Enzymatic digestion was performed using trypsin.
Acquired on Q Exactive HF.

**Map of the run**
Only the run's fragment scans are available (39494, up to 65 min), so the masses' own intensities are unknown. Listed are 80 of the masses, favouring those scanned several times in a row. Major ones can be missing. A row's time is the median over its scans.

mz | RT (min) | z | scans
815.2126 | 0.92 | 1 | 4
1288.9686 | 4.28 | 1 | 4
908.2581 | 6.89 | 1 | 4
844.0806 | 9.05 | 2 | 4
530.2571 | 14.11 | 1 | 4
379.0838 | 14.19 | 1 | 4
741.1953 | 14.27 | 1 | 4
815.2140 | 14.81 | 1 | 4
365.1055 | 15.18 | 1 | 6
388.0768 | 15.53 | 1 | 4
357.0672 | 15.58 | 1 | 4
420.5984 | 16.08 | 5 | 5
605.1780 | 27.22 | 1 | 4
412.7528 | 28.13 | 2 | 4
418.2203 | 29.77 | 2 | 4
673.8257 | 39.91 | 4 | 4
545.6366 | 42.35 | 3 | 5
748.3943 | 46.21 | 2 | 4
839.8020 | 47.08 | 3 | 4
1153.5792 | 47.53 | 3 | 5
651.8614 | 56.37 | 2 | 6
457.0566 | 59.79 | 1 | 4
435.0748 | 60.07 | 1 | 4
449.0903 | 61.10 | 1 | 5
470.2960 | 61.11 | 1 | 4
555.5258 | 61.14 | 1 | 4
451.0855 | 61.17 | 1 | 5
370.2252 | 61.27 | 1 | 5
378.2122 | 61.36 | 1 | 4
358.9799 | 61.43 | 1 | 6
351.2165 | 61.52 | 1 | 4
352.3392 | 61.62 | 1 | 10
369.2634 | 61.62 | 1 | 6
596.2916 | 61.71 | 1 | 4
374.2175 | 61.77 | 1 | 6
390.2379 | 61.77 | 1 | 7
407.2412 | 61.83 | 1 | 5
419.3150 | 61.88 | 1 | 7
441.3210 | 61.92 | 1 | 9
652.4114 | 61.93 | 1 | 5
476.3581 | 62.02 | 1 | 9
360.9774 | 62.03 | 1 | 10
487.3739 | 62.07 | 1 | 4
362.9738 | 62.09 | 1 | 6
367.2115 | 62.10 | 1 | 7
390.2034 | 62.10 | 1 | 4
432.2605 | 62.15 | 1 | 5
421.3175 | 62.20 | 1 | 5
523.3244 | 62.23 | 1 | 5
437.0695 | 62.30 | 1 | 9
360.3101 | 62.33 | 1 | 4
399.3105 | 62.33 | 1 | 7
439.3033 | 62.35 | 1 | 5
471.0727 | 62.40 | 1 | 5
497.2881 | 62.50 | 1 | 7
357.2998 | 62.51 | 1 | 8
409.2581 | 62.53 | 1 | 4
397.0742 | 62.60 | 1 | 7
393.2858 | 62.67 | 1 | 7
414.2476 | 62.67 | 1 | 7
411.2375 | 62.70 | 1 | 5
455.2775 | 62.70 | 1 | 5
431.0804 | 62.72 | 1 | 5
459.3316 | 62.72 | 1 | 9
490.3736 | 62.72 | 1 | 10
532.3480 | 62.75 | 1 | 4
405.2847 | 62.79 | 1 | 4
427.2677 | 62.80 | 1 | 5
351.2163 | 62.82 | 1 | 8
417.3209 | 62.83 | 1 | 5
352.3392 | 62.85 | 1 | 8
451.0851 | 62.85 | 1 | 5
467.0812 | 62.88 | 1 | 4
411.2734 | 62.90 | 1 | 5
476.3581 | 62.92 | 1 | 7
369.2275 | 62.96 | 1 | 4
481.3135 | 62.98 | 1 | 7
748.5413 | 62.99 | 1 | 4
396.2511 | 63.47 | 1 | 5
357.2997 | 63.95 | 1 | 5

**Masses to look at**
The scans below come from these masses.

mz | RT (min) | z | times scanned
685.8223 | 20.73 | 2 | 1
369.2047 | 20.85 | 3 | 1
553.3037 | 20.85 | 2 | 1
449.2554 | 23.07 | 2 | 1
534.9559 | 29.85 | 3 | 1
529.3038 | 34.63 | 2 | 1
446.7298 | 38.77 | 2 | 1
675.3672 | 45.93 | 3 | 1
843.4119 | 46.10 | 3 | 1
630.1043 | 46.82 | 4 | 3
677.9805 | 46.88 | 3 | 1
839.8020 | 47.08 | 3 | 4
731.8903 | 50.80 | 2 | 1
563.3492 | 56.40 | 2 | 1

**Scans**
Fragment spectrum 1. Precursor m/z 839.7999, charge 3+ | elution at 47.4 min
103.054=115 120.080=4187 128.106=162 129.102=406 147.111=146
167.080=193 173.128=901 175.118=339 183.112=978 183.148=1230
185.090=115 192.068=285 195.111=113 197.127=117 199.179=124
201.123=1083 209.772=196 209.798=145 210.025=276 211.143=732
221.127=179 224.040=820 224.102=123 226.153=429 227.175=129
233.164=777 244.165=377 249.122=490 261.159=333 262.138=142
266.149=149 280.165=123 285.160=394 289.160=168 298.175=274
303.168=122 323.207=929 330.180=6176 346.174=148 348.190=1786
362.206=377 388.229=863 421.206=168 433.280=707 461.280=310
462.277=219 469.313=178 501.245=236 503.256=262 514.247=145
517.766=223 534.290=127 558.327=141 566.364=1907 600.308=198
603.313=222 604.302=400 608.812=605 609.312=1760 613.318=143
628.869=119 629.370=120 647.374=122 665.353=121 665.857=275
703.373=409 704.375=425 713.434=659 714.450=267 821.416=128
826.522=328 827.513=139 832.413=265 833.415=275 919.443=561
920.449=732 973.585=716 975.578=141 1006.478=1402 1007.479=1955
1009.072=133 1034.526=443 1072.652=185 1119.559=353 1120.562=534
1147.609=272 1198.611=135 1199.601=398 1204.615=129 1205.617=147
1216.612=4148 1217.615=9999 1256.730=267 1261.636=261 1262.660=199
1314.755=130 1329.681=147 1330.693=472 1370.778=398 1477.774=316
Peak assignments: 120.080 [imm(F)]; 129.102 [y1-H2O]; 147.111 [y1]; 226.153 [b2]; 244.165 [y2]; 469.313 [y4]; 501.245 [b4]; 517.766 [b9++]; 566.364 [y5]; 628.869 [y11++]; 629.370 [y11++ isotope]; 713.434 [y6]; 826.522 [y7]; 973.585 [y8]; 1009.072 [y19++]; 1034.526 [b9]; 1072.652 [y9]; 1147.609 [b10]; 1204.615 [b11]; 1205.617 [b11 isotope]; 1256.730 [y11]; 1261.636 [b12]; 1370.778 [y13]
Suggested sequence: KPTC[+71.0371]PPPELLGGPSVFIFPPKPK (confidence 90%)

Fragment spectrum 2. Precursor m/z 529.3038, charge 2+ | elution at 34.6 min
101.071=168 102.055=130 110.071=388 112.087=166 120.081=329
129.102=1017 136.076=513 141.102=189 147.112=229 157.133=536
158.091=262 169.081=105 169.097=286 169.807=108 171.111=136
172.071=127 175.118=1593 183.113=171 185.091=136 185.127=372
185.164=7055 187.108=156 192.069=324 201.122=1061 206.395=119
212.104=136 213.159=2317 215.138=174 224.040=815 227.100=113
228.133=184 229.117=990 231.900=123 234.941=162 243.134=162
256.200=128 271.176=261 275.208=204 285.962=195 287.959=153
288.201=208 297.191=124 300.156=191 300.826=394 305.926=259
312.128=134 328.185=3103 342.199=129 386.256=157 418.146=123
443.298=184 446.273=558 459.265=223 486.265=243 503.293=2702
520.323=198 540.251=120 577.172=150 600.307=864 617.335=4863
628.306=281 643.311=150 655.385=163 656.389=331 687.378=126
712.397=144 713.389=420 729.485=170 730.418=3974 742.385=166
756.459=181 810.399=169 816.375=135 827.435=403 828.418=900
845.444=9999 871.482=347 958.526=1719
Peak assignments: 112.087 [imm(R-NH3)]; 158.091 [y1-NH3]; 172.071 [internal-NG]; 175.118 [y1]; 185.164 [a2]; 201.122 [internal-LD-CO]; 213.159 [b2]; 215.138 [internal-TL]; 228.133 [internal-LN]; 229.117 [internal-LD]; 271.176 [y2-NH3]; 288.201 [y2]; 328.185 [b3]; 342.199 [internal-LDL]; 446.273 [y4]; 486.265 [y5-NH3]; 503.293 [y5]; 600.307 [y6-NH3]; 617.335 [y6]; 713.389 [y7-NH3]; 730.418 [y7]; 827.435 [y8-H2O]; 828.418 [y8-NH3]; 845.444 [y8]; 958.526 [y9]
Suggested sequence: VLDLNGGTLR (confidence 99%)

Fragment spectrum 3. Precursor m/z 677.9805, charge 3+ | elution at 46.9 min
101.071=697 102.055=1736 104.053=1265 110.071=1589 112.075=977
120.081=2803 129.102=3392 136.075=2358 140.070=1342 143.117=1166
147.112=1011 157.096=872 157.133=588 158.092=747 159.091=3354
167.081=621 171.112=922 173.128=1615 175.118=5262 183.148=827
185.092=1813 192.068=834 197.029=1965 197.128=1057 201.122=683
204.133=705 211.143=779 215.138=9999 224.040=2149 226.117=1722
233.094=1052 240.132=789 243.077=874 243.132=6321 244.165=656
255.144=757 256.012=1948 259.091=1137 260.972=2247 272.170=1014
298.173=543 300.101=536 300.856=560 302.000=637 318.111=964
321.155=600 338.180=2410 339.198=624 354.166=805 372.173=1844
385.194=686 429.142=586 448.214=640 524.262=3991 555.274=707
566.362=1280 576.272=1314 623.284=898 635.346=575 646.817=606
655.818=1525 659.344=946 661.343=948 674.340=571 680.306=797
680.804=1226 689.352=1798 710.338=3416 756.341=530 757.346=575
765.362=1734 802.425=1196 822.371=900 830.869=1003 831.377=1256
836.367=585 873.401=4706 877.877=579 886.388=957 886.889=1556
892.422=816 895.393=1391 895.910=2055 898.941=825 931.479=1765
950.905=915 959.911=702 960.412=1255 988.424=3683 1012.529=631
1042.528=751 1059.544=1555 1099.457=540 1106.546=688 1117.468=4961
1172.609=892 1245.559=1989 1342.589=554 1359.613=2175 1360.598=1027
Peak assignments: 102.055 [imm(E)]; 104.053 [imm(M)]; 136.075 [imm(Y)]; 143.117 [internal-GL-CO]; 158.092 [y1-NH3]; 159.091 [imm(W)]; 171.112 [internal-GL]; 175.118 [y1]; 215.138 [a2]; 243.132 [b2]; 259.091 [internal-EE]; 300.101 [internal-EMG-H2O]; 318.111 [internal-EMG]; 321.155 [y2-NH3]; 338.180 [y2]; 354.166 [b3-H2O]; 372.173 [b3]; 524.262 [y3]; 623.284 [y8++]; 680.306 [y9++]; 680.804 [y9++ isotope]; 710.338 [y4]; 756.341 [y11-H2O++]; 765.362 [y11++]; 822.371 [y12-NH3++]; 830.869 [y12++]; 831.377 [y12++ isotope]; 873.401 [y5]; 886.388 [y13-H2O++]; 886.889 [y13-NH3++]; 895.393 [y13++]; 950.905 [y14-H2O++]; 959.911 [y14++]; 960.412 [y14++ isotope]; 988.424 [y6]; 1099.457 [y7-H2O]; 1117.468 [y7]; 1245.559 [y8]; 1342.589 [y9-NH3]; 1359.613 [y9]
Suggested sequence: LEEMGLNKEDYWWYR (confidence 99%)

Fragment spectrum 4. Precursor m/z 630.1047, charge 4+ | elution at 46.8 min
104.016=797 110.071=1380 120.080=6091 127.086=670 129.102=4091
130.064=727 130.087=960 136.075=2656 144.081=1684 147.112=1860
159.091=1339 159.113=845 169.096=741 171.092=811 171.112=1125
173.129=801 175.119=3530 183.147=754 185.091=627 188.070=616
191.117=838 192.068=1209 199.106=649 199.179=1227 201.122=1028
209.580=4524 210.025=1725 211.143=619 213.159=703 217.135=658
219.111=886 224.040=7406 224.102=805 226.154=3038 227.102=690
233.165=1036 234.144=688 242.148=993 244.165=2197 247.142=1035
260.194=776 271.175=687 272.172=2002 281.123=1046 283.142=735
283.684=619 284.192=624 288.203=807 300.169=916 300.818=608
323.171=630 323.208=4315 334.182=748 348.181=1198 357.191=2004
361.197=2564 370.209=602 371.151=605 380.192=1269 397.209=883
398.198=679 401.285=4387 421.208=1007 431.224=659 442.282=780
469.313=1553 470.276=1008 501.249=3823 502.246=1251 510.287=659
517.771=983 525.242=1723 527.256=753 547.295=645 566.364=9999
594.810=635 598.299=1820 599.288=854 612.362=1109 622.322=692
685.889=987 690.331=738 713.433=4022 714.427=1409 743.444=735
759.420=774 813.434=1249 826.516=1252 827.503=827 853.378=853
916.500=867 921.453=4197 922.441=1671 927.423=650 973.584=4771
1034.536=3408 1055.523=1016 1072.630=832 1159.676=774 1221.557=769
Same neutral mass as scan 1, in a different charge state. The peaks in common include scan 1's b9++, y1, y2, y4, y5, y6, y7 and y8.
Peak assignments: 120.080 [imm(F)]; 129.102 [y1-H2O]; 130.087 [y1-NH3]; 147.112 [y1]; 226.154 [b2]; 244.165 [y2]; 283.684 [y5++]; 323.208 [internal-PPK]; 348.181 [b6++]; 421.208 [internal-PPPE]; 469.313 [y4]; 470.276 [internal-FPPK]; 501.249 [b4]; 510.287 [internal-PELLG]; 517.771 [b9++]; 566.364 [y5]; 598.299 [b5]; 622.322 [b12-H2O++]; 685.889 [y13++]; 713.433 [y6]; 826.516 [y7]; 921.453 [b8]; 973.584 [y8]; 1034.536 [b9]; 1159.676 [y10]
Suggested sequence: KPTC[+71.0371]PPPELLGGPSVFIFPPKPK (confidence 90%)

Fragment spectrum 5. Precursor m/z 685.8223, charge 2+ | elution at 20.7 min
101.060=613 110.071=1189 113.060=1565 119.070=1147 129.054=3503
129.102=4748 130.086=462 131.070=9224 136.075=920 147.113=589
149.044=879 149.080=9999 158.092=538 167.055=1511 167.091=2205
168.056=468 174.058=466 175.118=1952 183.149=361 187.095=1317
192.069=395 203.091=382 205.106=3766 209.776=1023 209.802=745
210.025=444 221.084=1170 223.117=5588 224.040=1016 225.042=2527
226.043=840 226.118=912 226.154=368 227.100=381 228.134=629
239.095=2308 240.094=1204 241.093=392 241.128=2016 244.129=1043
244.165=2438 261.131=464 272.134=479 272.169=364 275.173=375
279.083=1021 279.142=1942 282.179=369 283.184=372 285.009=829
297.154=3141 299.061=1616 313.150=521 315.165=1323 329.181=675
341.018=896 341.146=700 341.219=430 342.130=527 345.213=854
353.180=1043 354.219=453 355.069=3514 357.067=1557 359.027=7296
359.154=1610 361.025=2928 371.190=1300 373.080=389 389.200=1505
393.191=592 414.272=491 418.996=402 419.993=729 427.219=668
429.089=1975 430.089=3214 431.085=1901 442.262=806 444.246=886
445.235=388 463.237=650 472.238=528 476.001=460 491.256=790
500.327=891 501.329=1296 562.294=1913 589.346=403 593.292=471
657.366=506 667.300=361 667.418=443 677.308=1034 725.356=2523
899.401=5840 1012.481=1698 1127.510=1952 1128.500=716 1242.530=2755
Peak assignments: 136.075 [imm(Y)]; 158.092 [y1-NH3]; 175.118 [y1]; 226.118 [b2-H2O]; 227.100 [b2-NH3]; 244.129 [b2]; 272.134 [y2-NH3]; 341.146 [b3-H2O]; 342.130 [b3-NH3]; 359.154 [b3]; 444.246 [a4]; 472.238 [b4]; 491.256 [y4]; 562.294 [y5]; 677.308 [prec-NH3++]; 725.356 [y6]; 899.401 [y7]; 1012.481 [y8]; 1127.510 [y9]; 1242.530 [y10]
Suggested sequence: KDDIC[+71.0371]YATTNR (confidence 90%)

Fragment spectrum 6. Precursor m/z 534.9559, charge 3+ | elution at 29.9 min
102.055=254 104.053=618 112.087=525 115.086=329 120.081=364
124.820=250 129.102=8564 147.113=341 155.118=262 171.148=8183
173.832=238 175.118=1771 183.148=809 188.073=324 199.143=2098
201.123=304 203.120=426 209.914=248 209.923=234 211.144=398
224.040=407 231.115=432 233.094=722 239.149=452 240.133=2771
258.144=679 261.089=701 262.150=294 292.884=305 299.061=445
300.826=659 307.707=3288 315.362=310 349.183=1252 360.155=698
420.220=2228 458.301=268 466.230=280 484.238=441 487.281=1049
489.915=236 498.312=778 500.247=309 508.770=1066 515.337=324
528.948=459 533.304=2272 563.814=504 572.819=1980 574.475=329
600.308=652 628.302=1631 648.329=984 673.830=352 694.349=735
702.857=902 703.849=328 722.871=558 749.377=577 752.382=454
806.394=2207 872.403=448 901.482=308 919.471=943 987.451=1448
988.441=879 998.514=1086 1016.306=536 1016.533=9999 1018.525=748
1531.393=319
Peak assignments: 102.055 [imm(E)]; 104.053 [imm(M)]; 112.087 [imm(R-NH3)]; 171.148 [a2]; 175.118 [y1]; 183.148 [internal-PL-CO]; 199.143 [b2]; 203.120 [internal-VM-CO]; 211.144 [internal-PL]; 231.115 [internal-VM]; 233.094 [internal-ME-CO]; 240.133 [internal-EK-H2O]; 258.144 [internal-EK]; 261.089 [internal-ME]; 262.150 [y2]; 349.183 [y3]; 360.155 [internal-VME]; 420.220 [y4]; 484.238 [internal-PLGTD]; 508.770 [y10++]; 528.948 [prec-H2O+++]; 533.304 [y5]; 563.814 [y11-H2O++]; 572.819 [y11++]; 648.329 [y6]; 694.349 [y13-NH3++]; 702.857 [y13++]; 749.377 [y7]; 752.382 [y14++]; 806.394 [y8]; 901.482 [y9-H2O]; 919.471 [y9]; 998.514 [y10-H2O]; 1016.533 [y10]
Suggested sequence: VVMEKPLGTDLASSR (confidence 99%)

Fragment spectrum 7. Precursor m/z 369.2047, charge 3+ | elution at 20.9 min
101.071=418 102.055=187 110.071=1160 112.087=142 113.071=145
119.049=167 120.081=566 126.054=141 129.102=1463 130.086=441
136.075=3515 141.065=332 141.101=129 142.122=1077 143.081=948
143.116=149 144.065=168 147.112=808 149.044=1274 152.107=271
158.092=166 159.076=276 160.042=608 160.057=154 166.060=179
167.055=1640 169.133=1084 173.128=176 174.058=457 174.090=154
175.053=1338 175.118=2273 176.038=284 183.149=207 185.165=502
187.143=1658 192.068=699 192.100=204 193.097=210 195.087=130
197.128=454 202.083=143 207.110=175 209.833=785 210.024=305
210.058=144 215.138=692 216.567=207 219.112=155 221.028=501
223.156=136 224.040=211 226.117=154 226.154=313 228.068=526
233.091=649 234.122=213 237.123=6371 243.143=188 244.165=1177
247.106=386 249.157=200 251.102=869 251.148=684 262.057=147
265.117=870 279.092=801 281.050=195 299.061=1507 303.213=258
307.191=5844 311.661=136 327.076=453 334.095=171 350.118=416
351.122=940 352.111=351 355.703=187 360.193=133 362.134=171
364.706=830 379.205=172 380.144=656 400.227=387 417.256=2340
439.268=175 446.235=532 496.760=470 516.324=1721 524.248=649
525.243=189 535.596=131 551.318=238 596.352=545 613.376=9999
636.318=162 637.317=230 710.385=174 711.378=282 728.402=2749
Peak assignments: 112.087 [imm(R-NH3)]; 136.075 [imm(Y)]; 158.092 [y1-NH3]; 175.118 [y1]; 187.143 [a2]; 197.128 [b2-H2O]; 215.138 [b2]; 237.123 [internal-TY-CO]; 243.143 [internal-NK]; 247.106 [internal-TY-H2O]; 265.117 [internal-TY]; 303.213 [y2]; 307.191 [y5++]; 355.703 [y6-H2O++]; 360.193 [b3-H2O]; 362.134 [internal-TYD-H2O]; 364.706 [y6++]; 380.144 [internal-TYD]; 400.227 [y3-NH3]; 417.256 [y3]; 439.268 [internal-PVNK]; 446.235 [y7++]; 496.760 [y8++]; 516.324 [y4]; 596.352 [y5-NH3]; 613.376 [y5]; 710.385 [y6-H2O]; 711.378 [y6-NH3]; 728.402 [y6]
Suggested sequence: ITYDPVNKR (confidence 99%)

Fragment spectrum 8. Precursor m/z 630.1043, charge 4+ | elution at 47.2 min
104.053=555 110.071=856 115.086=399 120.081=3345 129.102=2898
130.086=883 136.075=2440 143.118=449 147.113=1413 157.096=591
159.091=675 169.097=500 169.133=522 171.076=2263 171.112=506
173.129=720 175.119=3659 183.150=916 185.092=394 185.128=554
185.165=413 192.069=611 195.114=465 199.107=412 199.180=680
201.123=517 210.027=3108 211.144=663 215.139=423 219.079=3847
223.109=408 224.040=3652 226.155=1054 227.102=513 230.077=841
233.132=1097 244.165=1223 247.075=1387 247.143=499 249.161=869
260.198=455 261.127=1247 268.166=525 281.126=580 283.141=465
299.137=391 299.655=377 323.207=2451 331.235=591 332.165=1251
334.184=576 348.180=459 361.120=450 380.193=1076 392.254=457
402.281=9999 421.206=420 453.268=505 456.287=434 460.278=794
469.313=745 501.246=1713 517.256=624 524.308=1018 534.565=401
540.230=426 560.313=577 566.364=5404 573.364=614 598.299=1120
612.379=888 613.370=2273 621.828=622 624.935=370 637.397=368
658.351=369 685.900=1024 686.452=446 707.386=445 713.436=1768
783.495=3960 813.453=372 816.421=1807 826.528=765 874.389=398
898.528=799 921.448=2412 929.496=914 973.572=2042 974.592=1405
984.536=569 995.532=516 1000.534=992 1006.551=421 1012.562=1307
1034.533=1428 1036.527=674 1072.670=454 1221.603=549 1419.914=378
Same precursor as scan 4 and at about the same time. The peaks in common include scan 4's y1, y2, y4, y5, y6, y7, y8 and y13++.
Peak assignments: 120.081 [imm(F)]; 129.102 [y1-H2O]; 130.086 [y1-NH3]; 147.113 [y1]; 226.155 [b2]; 244.165 [y2]; 299.137 [internal-GGPS]; 299.655 [b5++]; 323.207 [internal-PPK]; 348.180 [b6++]; 421.206 [internal-PPPE]; 453.268 [internal-PELL]; 469.313 [y4]; 501.246 [b4]; 566.364 [y5]; 598.299 [b5]; 685.900 [y13++]; 713.436 [y6]; 826.528 [y7]; 921.448 [b8]; 973.572 [y8]; 1034.533 [b9]; 1072.670 [y9]
Suggested sequence: KPTC[+71.0371]PPPELLGGPSVFIFPPKPK (confidence 90%)

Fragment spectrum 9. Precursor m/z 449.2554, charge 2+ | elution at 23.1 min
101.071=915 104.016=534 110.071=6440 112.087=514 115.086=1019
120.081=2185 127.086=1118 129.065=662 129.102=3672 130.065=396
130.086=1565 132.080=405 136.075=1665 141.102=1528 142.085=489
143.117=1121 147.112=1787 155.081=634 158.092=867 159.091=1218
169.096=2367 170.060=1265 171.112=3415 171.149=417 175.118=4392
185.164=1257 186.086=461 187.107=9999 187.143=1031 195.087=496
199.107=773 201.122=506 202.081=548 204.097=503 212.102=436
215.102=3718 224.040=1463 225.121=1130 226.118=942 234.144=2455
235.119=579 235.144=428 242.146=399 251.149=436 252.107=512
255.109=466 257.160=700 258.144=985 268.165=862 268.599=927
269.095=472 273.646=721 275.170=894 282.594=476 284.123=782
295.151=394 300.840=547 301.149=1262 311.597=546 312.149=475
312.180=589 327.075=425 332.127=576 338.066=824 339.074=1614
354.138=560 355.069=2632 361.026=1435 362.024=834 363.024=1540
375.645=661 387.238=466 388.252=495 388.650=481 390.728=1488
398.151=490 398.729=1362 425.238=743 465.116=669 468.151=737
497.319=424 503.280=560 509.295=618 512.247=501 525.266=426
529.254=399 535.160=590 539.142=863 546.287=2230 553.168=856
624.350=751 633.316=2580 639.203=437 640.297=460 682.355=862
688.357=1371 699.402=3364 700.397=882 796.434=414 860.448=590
Peak assignments: 101.071 [imm(Q)]; 129.102 [y1-H2O]; 130.086 [y1-NH3]; 147.112 [y1]; 171.112 [a2]; 199.107 [b2]; 257.160 [y2-H2O]; 258.144 [y2-NH3]; 268.165 [a3]; 275.170 [y2]; 388.252 [y3]; 398.729 [y7++]; 503.280 [y4]; 699.402 [y6]
Suggested sequence: TPPVDLQK (confidence 90%)

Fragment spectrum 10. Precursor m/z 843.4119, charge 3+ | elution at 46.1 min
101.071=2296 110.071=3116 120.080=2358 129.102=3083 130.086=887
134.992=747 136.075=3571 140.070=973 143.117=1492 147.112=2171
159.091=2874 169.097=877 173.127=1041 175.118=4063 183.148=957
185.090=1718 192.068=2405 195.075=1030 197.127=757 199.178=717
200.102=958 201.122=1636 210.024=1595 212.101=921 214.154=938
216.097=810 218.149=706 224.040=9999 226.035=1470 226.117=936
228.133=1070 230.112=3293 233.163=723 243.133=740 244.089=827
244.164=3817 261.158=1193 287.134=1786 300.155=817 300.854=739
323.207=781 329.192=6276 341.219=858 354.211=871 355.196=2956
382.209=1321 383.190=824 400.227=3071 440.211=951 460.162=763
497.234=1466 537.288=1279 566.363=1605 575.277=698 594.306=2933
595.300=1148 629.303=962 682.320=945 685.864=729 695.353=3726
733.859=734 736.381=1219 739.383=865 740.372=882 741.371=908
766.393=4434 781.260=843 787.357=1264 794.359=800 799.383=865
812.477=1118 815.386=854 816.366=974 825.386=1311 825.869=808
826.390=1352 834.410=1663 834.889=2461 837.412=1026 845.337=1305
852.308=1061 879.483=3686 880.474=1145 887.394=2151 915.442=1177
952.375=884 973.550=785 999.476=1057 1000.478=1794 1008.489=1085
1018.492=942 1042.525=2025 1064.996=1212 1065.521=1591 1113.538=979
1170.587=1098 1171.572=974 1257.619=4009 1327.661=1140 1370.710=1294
Peak assignments: 101.071 [a1]; 110.071 [imm(H)]; 136.075 [imm(Y)]; 159.091 [imm(W)]; 169.097 [internal-AP]; 173.127 [internal-LS-CO]; 175.118 [y1]; 201.122 [internal-LS]; 212.101 [b2-H2O]; 216.097 [internal-SQ]; 226.117 [internal-APG]; 228.133 [internal-GIG]; 230.112 [b2]; 244.089 [internal-DQ]; 287.134 [b3]; 329.192 [y3]; 382.209 [b4-H2O]; 383.190 [b4-NH3]; 440.211 [b5-NH3]; 497.234 [b6-NH3]; 537.288 [y5]; 594.306 [y6]; 682.320 [b7-H2O]; 685.864 [y13++]; 695.353 [y7]; 741.371 [y14-NH3++]; 766.393 [y8]; 837.412 [prec-H2O+++]; 879.483 [y9]; 999.476 [y18-NH3++]; 1042.525 [y10]; 1064.996 [b20++]; 1170.587 [y11]; 1257.619 [y12]; 1370.710 [y13]
Suggested sequence: QTGIGGWSDQQLSQYLATGHAPGR (confidence 99%)

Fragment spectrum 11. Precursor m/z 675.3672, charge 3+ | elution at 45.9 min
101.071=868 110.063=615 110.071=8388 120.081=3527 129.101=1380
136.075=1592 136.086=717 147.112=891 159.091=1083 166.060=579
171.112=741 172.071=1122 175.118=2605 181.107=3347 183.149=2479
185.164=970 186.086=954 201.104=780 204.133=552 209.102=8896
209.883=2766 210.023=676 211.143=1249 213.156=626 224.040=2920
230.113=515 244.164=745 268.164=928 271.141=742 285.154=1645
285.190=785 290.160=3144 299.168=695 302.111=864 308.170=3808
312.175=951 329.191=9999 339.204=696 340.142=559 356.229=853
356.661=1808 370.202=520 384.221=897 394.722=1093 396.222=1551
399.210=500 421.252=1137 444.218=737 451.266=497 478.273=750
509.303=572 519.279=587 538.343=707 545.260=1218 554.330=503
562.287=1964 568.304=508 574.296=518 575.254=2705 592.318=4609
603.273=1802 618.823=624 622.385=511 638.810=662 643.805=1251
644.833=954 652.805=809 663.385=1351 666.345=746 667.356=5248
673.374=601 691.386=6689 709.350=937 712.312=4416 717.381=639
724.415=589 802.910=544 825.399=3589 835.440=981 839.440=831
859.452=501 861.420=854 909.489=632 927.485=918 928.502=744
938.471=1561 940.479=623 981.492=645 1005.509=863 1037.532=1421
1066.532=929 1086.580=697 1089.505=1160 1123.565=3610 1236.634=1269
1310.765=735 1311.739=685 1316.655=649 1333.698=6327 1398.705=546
Peak assignments: 101.071 [imm(Q)]; 110.071 [imm(H)]; 171.112 [internal-AV]; 172.071 [internal-GN]; 175.118 [y1]; 181.107 [a2]; 183.149 [internal-PL-CO]; 185.164 [internal-VI-CO]; 186.086 [internal-GQ]; 209.102 [b2]; 211.143 [internal-PL]; 213.156 [internal-VI]; 268.164 [internal-PLG]; 271.141 [internal-GNV]; 285.154 [internal-IGN]; 290.160 [b3-H2O]; 299.168 [internal-LGQ]; 308.170 [b3]; 329.191 [y3]; 356.661 [y6++]; 384.221 [internal-VIGN]; 394.722 [b8++]; 396.222 [internal-PLGQ]; 421.252 [b4]; 444.218 [y4]; 451.266 [b9++]; 478.273 [b5]; 509.303 [internal-PLGQL]; 562.287 [y10++]; 574.296 [b6-H2O]; 575.254 [y5]; 592.318 [b6]; 618.823 [y11++]; 622.385 [internal-PLGQLL]; 667.356 [y12++]; 673.374 [b7-H2O]; 691.386 [b7]; 712.312 [y6]; 825.399 [y7]; 839.440 [b16-H2O++]; 938.471 [y8]; 1066.532 [y9]; 1123.565 [y10]; 1236.634 [y11]; 1316.655 [y12-NH3]; 1333.698 [y12]
Suggested sequence: HAVIGNVPLGQLLHMDGPR (confidence 99%)

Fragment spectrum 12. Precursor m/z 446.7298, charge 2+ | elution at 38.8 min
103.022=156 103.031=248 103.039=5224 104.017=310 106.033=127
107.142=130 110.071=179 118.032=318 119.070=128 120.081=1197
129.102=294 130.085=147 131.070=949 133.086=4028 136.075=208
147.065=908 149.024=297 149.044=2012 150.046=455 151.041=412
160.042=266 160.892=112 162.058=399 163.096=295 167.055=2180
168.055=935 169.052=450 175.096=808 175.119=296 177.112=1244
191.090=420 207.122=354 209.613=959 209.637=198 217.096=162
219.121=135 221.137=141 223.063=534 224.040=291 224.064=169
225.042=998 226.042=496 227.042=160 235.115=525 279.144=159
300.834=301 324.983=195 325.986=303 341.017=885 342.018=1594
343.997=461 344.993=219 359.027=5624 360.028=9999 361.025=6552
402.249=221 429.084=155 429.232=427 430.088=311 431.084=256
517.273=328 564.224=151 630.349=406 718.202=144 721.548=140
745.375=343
Peak assignments: 120.081 [imm(F)]; 175.119 [y1]; 402.249 [y3]; 517.273 [y4]; 630.349 [y5]; 745.375 [y6]
Suggested sequence: FDIDNLR (confidence 90%)

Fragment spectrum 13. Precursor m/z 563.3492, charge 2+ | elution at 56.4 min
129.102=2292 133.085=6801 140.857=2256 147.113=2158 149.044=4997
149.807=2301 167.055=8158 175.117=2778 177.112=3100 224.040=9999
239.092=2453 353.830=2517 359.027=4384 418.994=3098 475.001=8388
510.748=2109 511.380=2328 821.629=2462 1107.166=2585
Peak assignments: none
Suggested sequence: no reliable match

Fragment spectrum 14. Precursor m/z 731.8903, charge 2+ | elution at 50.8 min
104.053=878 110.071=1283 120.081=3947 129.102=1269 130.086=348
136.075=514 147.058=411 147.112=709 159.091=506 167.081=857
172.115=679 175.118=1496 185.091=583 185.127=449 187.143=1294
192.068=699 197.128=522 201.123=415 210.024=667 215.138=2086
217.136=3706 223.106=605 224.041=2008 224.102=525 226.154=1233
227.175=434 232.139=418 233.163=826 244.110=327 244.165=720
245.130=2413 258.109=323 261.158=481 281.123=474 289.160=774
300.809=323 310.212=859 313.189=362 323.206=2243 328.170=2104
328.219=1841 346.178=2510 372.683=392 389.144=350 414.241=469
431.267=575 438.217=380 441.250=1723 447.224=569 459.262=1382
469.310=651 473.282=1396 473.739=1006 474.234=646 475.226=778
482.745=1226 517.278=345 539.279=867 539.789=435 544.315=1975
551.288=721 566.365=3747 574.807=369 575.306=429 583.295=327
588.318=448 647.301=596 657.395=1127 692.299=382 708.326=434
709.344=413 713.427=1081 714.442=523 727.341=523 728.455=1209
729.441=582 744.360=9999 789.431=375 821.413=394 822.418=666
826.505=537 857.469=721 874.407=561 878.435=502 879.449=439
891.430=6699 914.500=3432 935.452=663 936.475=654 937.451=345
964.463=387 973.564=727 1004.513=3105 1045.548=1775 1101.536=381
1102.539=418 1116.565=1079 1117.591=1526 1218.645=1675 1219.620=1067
Peak assignments: 104.053 [imm(M)]; 120.081 [imm(F)]; 175.118 [y1]; 187.143 [internal-IT-CO]; 197.128 [internal-IT-H2O]; 215.138 [internal-IT]; 217.136 [a2]; 227.175 [internal-LL]; 233.163 [internal-LF-CO]; 245.130 [b2]; 261.158 [internal-LF]; 289.160 [y2]; 310.212 [internal-ITL-H2O]; 328.170 [b3-H2O]; 328.219 [internal-ITL]; 346.178 [b3]; 372.683 [y7++]; 431.267 [a4]; 441.250 [b4-H2O]; 459.262 [b4]; 475.226 [y4]; 647.301 [y6]; 727.341 [y7-NH3]; 744.360 [y7]; 874.407 [y8-NH3]; 891.430 [y8]; 1004.513 [y9]; 1117.591 [y10]; 1218.645 [y11]
Suggested sequence: MITLLFPATGENR (confidence 99%)

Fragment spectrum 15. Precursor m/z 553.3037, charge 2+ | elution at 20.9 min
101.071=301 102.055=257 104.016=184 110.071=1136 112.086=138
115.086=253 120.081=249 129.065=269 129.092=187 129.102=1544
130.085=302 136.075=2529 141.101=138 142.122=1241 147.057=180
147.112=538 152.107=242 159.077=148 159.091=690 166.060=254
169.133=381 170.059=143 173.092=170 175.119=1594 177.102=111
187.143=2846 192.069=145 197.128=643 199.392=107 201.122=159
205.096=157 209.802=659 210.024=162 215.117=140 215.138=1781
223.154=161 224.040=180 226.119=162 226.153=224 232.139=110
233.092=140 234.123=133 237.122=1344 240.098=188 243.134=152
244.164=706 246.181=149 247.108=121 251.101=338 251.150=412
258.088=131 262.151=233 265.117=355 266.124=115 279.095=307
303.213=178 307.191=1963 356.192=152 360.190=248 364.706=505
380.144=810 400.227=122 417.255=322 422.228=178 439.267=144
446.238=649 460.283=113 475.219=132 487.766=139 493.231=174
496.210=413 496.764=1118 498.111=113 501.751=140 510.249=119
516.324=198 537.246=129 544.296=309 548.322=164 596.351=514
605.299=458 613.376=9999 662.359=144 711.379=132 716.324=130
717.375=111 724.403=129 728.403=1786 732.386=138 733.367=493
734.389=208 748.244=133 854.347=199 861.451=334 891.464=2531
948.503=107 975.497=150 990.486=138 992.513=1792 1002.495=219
Same neutral mass as scan 7, at another charge and at about the same time. Recurring here: scan 7's y3, y4, y5, y5++, y6, y6++, y7++ and y8++.
Peak assignments: 112.086 [imm(R-NH3)]; 136.075 [imm(Y)]; 175.119 [y1]; 187.143 [a2]; 197.128 [b2-H2O]; 215.138 [b2]; 237.122 [internal-TY-CO]; 247.108 [internal-TY-H2O]; 251.101 [internal-YD-CO]; 265.117 [internal-TY]; 279.095 [internal-YD]; 303.213 [y2]; 307.191 [y5++]; 356.192 [y6-NH3++]; 360.190 [b3-H2O]; 364.706 [y6++]; 380.144 [internal-TYD]; 400.227 [y3-NH3]; 417.255 [y3]; 439.267 [internal-PVNK]; 446.238 [y7++]; 475.219 [b4-H2O]; 493.231 [b4]; 496.764 [y8++]; 516.324 [y4]; 544.296 [prec-H2O++]; 596.351 [y5-NH3]; 613.376 [y5]; 711.379 [y6-NH3]; 728.403 [y6]; 891.464 [y7]; 992.513 [y8]
Suggested sequence: ITYDPVNKR (confidence 99%)

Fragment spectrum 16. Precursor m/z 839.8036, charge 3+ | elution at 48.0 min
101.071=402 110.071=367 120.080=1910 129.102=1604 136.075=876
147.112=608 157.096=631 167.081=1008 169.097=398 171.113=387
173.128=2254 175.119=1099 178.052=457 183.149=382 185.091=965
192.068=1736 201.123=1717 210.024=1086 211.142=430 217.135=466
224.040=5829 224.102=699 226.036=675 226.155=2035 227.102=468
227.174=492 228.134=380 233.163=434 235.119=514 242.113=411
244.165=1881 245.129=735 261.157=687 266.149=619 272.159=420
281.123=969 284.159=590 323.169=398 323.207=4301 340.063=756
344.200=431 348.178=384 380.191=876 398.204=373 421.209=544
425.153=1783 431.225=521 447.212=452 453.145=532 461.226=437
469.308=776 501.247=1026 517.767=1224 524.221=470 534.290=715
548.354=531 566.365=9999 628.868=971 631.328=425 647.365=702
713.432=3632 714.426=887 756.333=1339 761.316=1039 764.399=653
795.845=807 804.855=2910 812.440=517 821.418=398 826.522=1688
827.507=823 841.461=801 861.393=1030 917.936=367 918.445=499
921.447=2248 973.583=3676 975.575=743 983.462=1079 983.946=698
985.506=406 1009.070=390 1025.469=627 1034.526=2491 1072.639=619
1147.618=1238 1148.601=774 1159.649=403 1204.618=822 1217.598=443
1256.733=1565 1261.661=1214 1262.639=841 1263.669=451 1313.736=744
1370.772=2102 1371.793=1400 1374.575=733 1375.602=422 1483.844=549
Same neutral mass as scan 4, at another charge. Recurring here: scan 4's b9++, y1, y2, y4, y5, y6, y7 and y8.
Peak assignments: 120.080 [imm(F)]; 129.102 [y1-H2O]; 147.112 [y1]; 157.096 [internal-PS-CO]; 167.081 [internal-PS-H2O]; 171.113 [internal-LG]; 185.091 [internal-PS]; 224.102 [internal-GPS-H2O]; 226.155 [b2]; 227.102 [internal-PE]; 227.174 [internal-LL]; 228.134 [internal-LGG]; 233.163 [internal-FI-CO]; 242.113 [internal-GPS]; 244.165 [y2]; 245.129 [internal-FP]; 261.157 [internal-FI]; 266.149 [internal-PSV-H2O]; 284.159 [internal-PSV]; 323.207 [internal-PPK]; 348.178 [b6++]; 431.225 [internal-PSVF]; 461.226 [b8++]; 469.308 [y4]; 501.247 [b4]; 517.767 [b9++]; 534.290 [internal-PPPEL]; 566.365 [y5]; 628.868 [y11++]; 631.328 [b12++]; 713.432 [y6]; 764.399 [b15-NH3++]; 826.522 [y7]; 921.447 [b8]; 973.583 [y8]; 1009.070 [y19++]; 1034.526 [b9]; 1072.639 [y9]; 1147.618 [b10]; 1204.618 [b11]; 1256.733 [y11]; 1261.661 [b12]; 1313.736 [y12]; 1370.772 [y13]; 1483.844 [y14]
Suggested sequence: KPTC[+71.0371]PPPELLGGPSVFIFPPKPK (confidence 90%)

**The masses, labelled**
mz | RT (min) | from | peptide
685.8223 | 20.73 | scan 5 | KDDIC[+71.0371]YATTNR
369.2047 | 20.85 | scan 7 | ITYDPVNKR
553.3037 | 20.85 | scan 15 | ITYDPVNKR
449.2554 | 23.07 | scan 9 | TPPVDLQK
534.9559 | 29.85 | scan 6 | VVMEKPLGTDLASSR
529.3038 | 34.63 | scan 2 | VLDLNGGTLR
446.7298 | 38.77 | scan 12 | FDIDNLR
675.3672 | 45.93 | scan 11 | HAVIGNVPLGQLLHMDGPR
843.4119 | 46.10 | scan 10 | QTGIGGWSDQQLSQYLATGHAPGR
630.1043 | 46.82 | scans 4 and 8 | KPTC[+71.0371]PPPELLGGPSVFIFPPKPK
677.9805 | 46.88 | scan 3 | LEEMGLNKEDYWWYR
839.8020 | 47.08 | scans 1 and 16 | KPTC[+71.0371]PPPELLGGPSVFIFPPKPK
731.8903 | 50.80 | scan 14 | MITLLFPATGENR
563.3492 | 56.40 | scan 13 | unknown